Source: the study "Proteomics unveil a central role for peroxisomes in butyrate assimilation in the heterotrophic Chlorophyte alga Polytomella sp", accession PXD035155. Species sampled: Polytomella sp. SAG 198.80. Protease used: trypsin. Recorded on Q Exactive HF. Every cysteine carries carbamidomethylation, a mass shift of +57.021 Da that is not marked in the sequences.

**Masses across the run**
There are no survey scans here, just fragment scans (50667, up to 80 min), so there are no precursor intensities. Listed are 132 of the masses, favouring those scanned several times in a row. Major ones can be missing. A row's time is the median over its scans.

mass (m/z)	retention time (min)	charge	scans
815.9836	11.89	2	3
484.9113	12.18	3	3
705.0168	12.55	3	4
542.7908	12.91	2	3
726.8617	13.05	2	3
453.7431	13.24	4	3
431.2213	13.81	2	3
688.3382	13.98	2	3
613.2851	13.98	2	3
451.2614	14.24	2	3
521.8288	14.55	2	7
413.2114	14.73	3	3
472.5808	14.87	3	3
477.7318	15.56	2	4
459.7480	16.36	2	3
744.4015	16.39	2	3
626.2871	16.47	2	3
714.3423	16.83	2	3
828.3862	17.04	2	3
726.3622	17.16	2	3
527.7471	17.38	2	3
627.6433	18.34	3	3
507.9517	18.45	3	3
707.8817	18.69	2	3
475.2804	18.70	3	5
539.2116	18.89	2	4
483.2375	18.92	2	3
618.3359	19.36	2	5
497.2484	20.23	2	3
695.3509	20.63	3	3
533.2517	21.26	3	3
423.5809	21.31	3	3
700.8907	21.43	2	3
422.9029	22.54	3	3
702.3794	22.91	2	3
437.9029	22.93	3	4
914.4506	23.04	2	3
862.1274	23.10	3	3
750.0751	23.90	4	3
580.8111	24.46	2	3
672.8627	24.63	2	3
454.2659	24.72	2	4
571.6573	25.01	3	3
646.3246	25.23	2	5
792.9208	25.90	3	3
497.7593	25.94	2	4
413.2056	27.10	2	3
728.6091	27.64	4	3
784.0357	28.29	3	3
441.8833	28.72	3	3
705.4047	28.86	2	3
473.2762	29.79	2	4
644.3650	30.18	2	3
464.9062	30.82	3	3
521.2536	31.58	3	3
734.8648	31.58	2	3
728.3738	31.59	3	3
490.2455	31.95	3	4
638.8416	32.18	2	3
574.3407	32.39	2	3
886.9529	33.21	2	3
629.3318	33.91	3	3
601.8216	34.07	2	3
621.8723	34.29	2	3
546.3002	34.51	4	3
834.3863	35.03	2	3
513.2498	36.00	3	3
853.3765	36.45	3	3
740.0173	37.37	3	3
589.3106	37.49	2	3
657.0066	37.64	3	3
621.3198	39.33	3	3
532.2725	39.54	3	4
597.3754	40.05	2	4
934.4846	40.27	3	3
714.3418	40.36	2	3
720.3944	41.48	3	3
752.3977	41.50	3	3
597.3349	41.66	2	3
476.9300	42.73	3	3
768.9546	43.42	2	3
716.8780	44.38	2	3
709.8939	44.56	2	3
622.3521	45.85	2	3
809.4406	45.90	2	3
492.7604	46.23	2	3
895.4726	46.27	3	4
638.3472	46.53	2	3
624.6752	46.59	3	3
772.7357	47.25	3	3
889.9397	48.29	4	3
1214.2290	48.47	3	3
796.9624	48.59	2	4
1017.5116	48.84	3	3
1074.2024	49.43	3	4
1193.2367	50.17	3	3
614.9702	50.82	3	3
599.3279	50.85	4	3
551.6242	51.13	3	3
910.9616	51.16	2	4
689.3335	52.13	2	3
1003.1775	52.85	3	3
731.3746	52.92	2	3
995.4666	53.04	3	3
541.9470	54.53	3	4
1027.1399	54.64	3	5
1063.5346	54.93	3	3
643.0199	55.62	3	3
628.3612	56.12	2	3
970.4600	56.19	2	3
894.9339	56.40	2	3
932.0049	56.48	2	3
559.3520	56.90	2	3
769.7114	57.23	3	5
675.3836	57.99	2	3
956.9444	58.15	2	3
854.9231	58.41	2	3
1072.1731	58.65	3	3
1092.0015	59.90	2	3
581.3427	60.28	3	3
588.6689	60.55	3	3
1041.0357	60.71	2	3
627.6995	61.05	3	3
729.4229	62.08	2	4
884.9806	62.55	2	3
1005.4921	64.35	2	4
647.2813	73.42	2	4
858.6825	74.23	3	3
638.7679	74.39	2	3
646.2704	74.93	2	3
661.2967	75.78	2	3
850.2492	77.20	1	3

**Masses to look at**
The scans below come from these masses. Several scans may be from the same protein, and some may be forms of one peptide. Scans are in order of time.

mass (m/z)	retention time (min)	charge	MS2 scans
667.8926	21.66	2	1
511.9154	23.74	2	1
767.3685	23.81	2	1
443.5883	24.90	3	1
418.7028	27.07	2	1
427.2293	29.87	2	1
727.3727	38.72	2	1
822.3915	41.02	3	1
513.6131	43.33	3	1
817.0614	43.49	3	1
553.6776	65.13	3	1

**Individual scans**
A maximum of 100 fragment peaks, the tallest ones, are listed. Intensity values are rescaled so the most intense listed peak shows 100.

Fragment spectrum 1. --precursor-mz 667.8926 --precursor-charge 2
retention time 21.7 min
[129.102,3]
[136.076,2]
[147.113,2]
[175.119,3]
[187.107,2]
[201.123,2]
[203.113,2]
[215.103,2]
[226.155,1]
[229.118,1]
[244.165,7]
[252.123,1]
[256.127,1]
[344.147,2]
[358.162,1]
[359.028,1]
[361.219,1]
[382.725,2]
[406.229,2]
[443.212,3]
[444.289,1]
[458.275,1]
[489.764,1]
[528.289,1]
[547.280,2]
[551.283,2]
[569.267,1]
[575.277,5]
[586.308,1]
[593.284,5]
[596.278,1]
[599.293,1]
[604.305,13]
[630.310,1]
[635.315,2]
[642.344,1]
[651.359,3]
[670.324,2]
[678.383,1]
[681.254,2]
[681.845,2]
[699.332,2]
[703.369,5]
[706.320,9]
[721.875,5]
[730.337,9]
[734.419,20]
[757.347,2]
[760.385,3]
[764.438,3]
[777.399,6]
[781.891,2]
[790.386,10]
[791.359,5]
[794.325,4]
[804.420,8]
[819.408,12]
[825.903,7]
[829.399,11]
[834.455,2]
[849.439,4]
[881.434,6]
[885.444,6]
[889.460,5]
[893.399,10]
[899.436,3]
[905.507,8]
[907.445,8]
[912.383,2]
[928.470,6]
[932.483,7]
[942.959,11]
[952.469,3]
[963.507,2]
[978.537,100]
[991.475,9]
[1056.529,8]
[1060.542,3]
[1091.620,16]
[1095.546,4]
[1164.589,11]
Top hit: SGRPGPVLVDIPK
Confidence in the match: 55%
Could also be: -
Peak assignments: b10 = 978.537; b11 = 1091.620; y2 = 244.165; b8 = 764.438; b7 = 651.359; y1-H2O = 129.102; b8(2+) = 382.725; y1 = 147.113; y2-H2O = 226.155

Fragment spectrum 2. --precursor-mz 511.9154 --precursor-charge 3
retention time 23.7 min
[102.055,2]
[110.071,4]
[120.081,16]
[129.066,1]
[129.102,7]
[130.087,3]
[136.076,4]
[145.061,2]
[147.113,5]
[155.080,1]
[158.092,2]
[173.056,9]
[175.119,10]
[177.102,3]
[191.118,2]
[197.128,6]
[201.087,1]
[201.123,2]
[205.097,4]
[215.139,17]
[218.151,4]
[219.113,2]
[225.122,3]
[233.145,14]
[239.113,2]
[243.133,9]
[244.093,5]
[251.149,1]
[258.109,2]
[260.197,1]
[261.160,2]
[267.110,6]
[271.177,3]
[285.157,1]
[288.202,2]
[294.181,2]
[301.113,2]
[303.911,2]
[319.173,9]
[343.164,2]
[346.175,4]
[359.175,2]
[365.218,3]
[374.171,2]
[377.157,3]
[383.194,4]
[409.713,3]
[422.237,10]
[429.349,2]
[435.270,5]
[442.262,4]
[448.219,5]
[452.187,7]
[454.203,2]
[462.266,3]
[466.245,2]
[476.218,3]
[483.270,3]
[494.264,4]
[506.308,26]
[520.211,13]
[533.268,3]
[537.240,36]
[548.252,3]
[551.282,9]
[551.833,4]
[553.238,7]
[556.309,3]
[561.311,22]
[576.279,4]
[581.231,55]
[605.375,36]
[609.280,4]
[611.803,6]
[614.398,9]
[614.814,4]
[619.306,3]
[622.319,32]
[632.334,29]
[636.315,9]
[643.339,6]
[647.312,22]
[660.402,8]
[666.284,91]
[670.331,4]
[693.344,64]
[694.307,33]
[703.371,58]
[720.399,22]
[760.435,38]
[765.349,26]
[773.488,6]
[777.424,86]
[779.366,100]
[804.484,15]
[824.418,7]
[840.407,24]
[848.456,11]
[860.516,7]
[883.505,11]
Top hit: HEQGEIFAAEGFAK
Confidence in the match: 99%
Could also be: -
Peak assignments: b5 = 581.231; b6 = 694.307; y6 = 622.319; imm(F) = 120.081; y4 = 422.237; y5 = 551.282; y1-H2O = 129.102; b4 = 452.187; a5 = 553.238; b2 = 267.110; y1 = 147.113; y2 = 218.151; imm(H) = 110.071; y1-NH3 = 130.087; b3-H2O = 377.157; y5-H2O = 533.268; y3 = 365.218; y2-NH3 = 201.123; imm(E) = 102.055; a2 = 239.113; internal AEG = 258.109

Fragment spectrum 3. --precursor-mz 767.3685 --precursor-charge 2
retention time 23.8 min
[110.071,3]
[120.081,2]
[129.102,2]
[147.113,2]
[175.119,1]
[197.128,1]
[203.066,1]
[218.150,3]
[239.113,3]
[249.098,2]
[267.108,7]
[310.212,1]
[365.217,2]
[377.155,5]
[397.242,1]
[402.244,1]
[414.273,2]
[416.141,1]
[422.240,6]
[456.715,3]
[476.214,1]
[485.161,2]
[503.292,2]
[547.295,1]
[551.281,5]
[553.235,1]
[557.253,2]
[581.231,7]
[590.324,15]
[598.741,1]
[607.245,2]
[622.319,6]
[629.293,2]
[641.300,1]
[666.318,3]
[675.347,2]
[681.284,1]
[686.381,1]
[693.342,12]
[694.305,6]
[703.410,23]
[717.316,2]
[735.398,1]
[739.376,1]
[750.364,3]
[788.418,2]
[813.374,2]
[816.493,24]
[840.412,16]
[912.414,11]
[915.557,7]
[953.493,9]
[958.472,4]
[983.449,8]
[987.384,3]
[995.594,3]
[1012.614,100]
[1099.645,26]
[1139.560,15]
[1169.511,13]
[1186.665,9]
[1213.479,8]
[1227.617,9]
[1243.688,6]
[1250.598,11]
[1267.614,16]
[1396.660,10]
Same neutral mass as scan 2, at another charge and at about the same time. Shared peaks include scan 2's b5, b6, y1, y2, y3, y4, y5 and y6.
Top hit: HEQGEIFAAEGFAK
Confidence in the match: 99%
Could also be: -
Peak assignments: y12 = 1267.614; y8 = 840.412; y11 = 1139.560; b11 = 1169.511; y7 = 693.342; b8 = 912.414; y12-NH3 = 1250.598; y13 = 1396.660; y9 = 953.493; b9 = 983.449; b5 = 581.231; b2 = 267.108; y6 = 622.319; b6 = 694.305; y4 = 422.240; y5 = 551.281; b3-H2O = 377.155; a2 = 239.113; a6 = 666.318; imm(H) = 110.071; b8(2+) = 456.715; y2 = 218.150; b2-H2O = 249.098; y7-H2O = 675.347; imm(F) = 120.081; y1 = 147.113; y1-H2O = 129.102; y3 = 365.217; a5 = 553.235

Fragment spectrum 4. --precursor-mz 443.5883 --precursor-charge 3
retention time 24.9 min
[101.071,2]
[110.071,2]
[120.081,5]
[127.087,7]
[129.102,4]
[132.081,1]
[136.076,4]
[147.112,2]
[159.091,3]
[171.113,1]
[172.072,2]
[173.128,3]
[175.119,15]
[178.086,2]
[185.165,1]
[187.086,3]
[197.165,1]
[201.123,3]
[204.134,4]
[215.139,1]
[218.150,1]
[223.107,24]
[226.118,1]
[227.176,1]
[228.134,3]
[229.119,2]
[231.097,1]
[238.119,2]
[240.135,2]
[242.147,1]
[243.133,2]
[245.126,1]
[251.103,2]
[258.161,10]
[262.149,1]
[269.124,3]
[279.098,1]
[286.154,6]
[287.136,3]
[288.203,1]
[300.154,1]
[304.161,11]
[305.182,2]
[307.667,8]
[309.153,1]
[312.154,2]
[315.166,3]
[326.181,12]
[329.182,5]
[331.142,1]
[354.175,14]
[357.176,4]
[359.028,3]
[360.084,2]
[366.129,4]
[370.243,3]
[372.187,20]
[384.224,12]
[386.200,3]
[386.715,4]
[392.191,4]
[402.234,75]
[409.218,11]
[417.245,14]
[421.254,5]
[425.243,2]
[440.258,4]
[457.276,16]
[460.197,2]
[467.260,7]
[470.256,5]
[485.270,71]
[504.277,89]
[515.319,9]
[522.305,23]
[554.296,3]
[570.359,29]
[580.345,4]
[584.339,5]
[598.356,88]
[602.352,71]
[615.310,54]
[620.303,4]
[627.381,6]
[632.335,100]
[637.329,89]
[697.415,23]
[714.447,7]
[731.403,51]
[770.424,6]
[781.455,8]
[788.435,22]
Top hit: KGADILVQSLER
Confidence in the match: 99%
Could also be: -
Peak assignments: y5 = 632.335; y4 = 504.277; b6 = 598.356; b5 = 485.270; y5-NH3 = 615.310; y6 = 731.403; a6 = 570.359; b4 = 372.187; a5 = 457.276; y1 = 175.119; b4-H2O = 354.175; y3 = 417.245; y2 = 304.161; y5-H2O(2+) = 307.667; b5-H2O = 467.260; b3-H2O(2+) = 120.081; internal QSL = 329.182; internal GADI = 357.176; b6-H2O = 580.345; internal VQS = 315.166; internal VQ = 228.134; internal SL = 201.123; y2-NH3 = 287.136; internal SL-CO = 173.128; internal DI = 229.119; b4-NH3(2+) = 178.086; internal LE = 243.133; imm(Q) = 101.071; b3-NH3 = 240.135; internal LE-CO = 215.139; internal IL = 227.176; internal ADI = 300.154
Probably mixed in: VWSLPTGK, charge 2, m/z 444.25; its peaks: y1 = 147.112; y2 = 204.134; b2 = 286.154; y3 = 305.182; y4 = 402.234; y5 = 515.319; y6 = 602.352

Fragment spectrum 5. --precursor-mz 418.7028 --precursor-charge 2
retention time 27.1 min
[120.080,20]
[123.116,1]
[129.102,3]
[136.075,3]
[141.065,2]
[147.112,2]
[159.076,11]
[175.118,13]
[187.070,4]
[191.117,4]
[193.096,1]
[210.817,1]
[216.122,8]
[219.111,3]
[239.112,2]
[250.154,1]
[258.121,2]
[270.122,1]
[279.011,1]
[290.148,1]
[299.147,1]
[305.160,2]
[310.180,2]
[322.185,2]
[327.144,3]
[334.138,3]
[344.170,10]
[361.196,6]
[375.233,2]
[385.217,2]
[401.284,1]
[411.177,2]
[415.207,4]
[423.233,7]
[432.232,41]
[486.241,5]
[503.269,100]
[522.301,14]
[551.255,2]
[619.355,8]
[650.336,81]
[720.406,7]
Top hit: DAFAAWR
Confidence in the match: 99%
Could also be: -
Peak assignments: y4 = 503.269; y5 = 650.336; y3 = 432.232; imm(F) = 120.080; y1 = 175.118; a2 = 159.076; y2-NH3 = 344.170; y2 = 361.196; y4-NH3 = 486.241; b2 = 187.070; internal AF-CO = 191.117; y3-NH3 = 415.207; b3 = 334.138; internal AF = 219.111; internal AW = 258.121; internal AFA = 290.148

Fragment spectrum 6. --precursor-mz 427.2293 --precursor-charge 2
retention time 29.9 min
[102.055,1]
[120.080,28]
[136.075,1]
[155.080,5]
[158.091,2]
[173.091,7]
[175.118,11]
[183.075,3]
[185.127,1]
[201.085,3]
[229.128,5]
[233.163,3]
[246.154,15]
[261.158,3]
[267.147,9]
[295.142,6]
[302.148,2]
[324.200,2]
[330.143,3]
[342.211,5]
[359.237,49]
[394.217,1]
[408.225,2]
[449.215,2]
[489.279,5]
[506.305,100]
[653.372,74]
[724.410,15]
Top hit: EAFFLAR
Confidence in the match: 99%
Could also be: -
Peak assignments: y4 = 506.305; y5 = 653.372; y3 = 359.237; imm(F) = 120.080; y2 = 246.154; y6 = 724.410; y1 = 175.118; internal FF-CO = 267.147; a2 = 173.091; internal FF = 295.142; y2-NH3 = 229.128; y3-NH3 = 342.211; y4-NH3 = 489.279; b2-H2O = 183.075; b2 = 201.085; internal FL-CO = 233.163; b3-H2O = 330.143; internal FL = 261.158; internal FFL = 408.225; y1-NH3 = 158.091; internal LA = 185.127; a1 = 102.055

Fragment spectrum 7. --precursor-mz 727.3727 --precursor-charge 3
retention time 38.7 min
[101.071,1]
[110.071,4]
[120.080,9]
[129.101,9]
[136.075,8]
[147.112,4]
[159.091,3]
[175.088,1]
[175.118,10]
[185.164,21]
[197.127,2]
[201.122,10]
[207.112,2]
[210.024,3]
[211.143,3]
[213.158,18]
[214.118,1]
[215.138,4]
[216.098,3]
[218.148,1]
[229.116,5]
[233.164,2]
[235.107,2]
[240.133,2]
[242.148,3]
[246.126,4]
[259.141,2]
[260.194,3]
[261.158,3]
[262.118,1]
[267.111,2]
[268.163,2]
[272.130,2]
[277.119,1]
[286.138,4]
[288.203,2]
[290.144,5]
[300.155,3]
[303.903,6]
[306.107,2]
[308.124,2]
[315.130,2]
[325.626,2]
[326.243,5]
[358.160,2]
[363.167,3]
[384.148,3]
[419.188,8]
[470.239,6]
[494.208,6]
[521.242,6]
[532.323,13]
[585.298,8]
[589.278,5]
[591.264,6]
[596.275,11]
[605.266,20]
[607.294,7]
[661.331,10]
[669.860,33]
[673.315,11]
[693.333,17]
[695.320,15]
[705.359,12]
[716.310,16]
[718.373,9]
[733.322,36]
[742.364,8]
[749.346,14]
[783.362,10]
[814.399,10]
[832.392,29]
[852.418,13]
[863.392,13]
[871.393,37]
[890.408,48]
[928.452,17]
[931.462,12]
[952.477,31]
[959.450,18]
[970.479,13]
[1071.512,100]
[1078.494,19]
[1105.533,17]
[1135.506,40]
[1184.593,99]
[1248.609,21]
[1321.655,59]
Top hit: VLLLNNQHLGM[Oxidation]VVQWEDR
Confidence in the match: 99%
Could also be: -
Peak assignments: y9-CH4SO = 1071.512; y11-CH4SO = 1321.655; y9 = 1135.506; y14(2+) = 871.393; y5 = 733.322; y6 = 832.392; y10 = 1248.609; a2 = 185.164; y4 = 605.266; y8 = 1078.494; b2 = 213.158; y11(2+) = 693.333; y7 = 931.462; y1 = 175.118; y11-CH4SO(2+) = 661.331; y3 = 419.188; internal NNQH = 494.208; b3 = 326.243; y2 = 290.144; imm(H) = 110.071; imm(W) = 159.091; y5-H2O(2+) = 358.160; y2-H2O = 272.130; imm(Q) = 101.071

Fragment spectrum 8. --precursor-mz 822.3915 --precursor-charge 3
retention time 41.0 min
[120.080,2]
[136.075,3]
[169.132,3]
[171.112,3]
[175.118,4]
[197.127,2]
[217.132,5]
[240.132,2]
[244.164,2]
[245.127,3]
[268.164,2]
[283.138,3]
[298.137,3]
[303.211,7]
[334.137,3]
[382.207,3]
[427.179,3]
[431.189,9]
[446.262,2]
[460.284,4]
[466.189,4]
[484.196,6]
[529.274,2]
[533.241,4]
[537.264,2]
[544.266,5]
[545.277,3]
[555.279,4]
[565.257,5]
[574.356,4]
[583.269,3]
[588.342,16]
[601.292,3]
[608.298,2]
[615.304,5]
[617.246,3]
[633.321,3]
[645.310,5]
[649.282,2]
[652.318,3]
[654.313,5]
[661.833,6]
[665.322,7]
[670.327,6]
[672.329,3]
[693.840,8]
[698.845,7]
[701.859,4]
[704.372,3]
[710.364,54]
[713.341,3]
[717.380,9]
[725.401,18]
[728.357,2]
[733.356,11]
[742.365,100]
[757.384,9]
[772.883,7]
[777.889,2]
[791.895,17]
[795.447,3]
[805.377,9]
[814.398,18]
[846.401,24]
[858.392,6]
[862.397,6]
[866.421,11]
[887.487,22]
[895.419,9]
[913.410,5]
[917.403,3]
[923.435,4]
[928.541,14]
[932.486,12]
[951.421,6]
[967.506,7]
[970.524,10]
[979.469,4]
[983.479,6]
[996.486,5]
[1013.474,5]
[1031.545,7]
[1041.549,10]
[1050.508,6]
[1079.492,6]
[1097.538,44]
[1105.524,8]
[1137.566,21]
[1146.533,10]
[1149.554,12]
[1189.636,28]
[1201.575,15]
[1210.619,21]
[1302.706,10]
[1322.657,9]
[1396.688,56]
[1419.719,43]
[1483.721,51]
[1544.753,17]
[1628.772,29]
Top hit: EGVDTVFAYPGGASM[Oxidation]EIHQALTR
Confidence in the match: 90%
Could also be: -
Peak assignments: y14(2+) = 742.365; y14-CH4SO(2+) = 710.364; y14 = 1483.721; y9-NH3 = 1097.538; y14-CH4SO = 1419.719; y15-H2O = 1628.772; y6 = 725.401; y5 = 588.342; y14-H2O(2+) = 733.356; y13(2+) = 693.840; y12(2+) = 665.322; b10 = 1079.492; b5-H2O = 484.196; y4 = 460.284; y1 = 175.118; b6-H2O = 583.269; imm(Y) = 136.075; internal PGGA = 283.138; imm(F) = 120.080

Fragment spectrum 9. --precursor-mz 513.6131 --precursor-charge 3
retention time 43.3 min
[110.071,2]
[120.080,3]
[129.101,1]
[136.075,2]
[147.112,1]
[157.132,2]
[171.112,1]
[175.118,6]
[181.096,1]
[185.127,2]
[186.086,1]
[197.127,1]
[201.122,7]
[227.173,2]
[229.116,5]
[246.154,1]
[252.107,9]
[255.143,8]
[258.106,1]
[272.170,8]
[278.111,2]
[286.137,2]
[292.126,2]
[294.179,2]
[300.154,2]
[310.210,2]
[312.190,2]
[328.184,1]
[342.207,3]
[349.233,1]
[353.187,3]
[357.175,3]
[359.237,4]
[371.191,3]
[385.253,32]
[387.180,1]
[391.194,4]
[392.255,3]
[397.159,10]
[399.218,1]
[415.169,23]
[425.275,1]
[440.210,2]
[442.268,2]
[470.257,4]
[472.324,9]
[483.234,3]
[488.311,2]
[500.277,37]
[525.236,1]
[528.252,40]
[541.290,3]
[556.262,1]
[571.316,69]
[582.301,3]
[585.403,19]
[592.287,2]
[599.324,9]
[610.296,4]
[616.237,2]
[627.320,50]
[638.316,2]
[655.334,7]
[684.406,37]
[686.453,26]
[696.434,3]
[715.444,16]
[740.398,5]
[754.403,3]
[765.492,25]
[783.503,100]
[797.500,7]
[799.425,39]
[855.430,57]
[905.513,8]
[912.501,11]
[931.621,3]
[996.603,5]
Top hit: HNYLVLDIADIPR
Confidence in the match: 99%
Could also be: -
Peak assignments: y5 = 571.316; b7 = 855.430; b5 = 627.320; b4 = 528.252; y7 = 799.425; y4 = 500.277; y3 = 385.253; b3 = 415.169; y8 = 912.501; b3-H2O = 397.159; b2 = 252.107; a5 = 599.324; y2 = 272.170; y2-NH3 = 255.143; internal LD-CO = 201.122; y1 = 175.118; internal LD = 229.116; b6 = 740.398; internal NYL = 391.194; b5-NH3 = 610.296; internal IA = 185.127; imm(Y) = 136.075; imm(H) = 110.071; internal IA-CO = 157.132; internal NY = 278.111; internal DIA = 300.154; internal VLD = 328.184

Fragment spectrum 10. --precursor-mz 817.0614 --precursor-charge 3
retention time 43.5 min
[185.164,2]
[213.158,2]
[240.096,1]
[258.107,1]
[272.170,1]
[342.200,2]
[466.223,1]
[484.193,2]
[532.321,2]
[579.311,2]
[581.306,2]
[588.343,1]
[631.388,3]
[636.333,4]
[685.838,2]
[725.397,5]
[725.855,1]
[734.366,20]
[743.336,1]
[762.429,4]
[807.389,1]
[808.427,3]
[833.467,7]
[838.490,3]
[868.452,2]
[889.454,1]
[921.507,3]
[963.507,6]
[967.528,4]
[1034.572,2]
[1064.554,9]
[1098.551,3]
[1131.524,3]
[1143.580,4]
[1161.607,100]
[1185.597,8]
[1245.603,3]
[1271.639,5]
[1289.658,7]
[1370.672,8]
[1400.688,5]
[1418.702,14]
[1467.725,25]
Against scan 8, the neutral mass is about 15.99 Da lighter. Shared peaks include that scan's y5 and y6. Moved by the same mass, divided by the ion's charge: that scan's y13(2+) to 685.838, y14 to 1467.725, y14(2+) to 734.366.
Top hit: EGVDTVFAYPGGASMEIHQALTR
Confidence in the match: 90%
Could also be: -
Peak assignments: y14 = 1467.725; y14(2+) = 734.366; y13 = 1370.672; y10 = 1185.597; y6 = 725.397; y8 = 967.528; y9 = 1098.551; y7 = 838.490; b5-H2O = 484.193; y13(2+) = 685.838; y15-NH3(2+) = 807.389; y5 = 588.343; y14-NH3(2+) = 725.855

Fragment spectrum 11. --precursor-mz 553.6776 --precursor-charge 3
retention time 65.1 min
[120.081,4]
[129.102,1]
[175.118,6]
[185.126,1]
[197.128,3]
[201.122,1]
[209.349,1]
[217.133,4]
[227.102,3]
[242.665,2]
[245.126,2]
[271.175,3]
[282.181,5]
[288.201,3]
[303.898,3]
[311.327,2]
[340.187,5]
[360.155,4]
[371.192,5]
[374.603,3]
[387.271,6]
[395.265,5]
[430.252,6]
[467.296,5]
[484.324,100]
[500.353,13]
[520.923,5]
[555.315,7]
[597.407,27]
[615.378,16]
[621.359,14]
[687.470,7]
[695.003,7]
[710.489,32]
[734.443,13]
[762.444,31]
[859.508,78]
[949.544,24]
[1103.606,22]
Top hit: LPALPELSQLIPVLR
Confidence in the match: 99%
Could also be: -
Peak assignments: y4 = 484.324; y6 = 710.489; y5 = 597.407; b6 = 621.359; b7 = 734.443; y1 = 175.118; y3 = 387.271; b4 = 395.265; b3 = 282.181; internal LPE = 340.187; y4-NH3 = 467.296; y2-NH3 = 271.175; internal PV = 197.128; y2 = 288.201; internal PE = 227.102; y4(2+) = 242.665; internal LS = 201.122
Probably mixed in: IEQLAPFPFDLVLR, charge 3, m/z 553.32; its peaks: b3 = 371.192; y4 = 500.353; b5 = 555.315; y5 = 615.378; y6 = 762.444; y7 = 859.508

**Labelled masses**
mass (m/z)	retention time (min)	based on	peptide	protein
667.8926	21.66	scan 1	SGRPGPVLVDIPK (uncertain)	Acetolactate synthase (A0A7S0YXN6), if the peptide is right
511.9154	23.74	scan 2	HEQGEIFAAEGFAK	Acetolactate synthase (A0A7S0YXN6)
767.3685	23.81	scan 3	HEQGEIFAAEGFAK	Acetolactate synthase (A0A7S0YXN6)
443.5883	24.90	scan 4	KGADILVQSLER	Acetolactate synthase (A0A7S0YXN6)
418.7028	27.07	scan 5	DAFAAWR	Acetolactate synthase (A0A7S0YXN6)
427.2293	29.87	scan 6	EAFFLAR	Acetolactate synthase (A0A7S0YXN6)
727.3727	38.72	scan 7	VLLLNNQHLGM[Oxidation]VVQWEDR	Acetolactate synthase (A0A7S0YXN6)
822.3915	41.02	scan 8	EGVDTVFAYPGGASM[Oxidation]EIHQALTR	Acetolactate synthase (A0A7S0YXN6)
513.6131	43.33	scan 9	HNYLVLDIADIPR	Acetolactate synthase (A0A7S0YXN6)
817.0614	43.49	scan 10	EGVDTVFAYPGGASMEIHQALTR	Acetolactate synthase (A0A7S0YXN6)
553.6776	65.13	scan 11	LPALPELSQLIPVLR	Acetolactate synthase (A0A7S0YXN6)

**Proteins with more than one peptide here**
- Scans 2, 3, 4, 5, 6, 7, 8, 9, 10 and 11: 8 peptides of Acetolactate synthase (PPAR00522_LOCUS22260, A0A7S0YXN6, Polytomella parva). These scans cover residues 88-122, 133-146, 211-223, 227-233, 270-284, 424-430 and 555-572 of its 672 residues. Scan 1 may belong here too.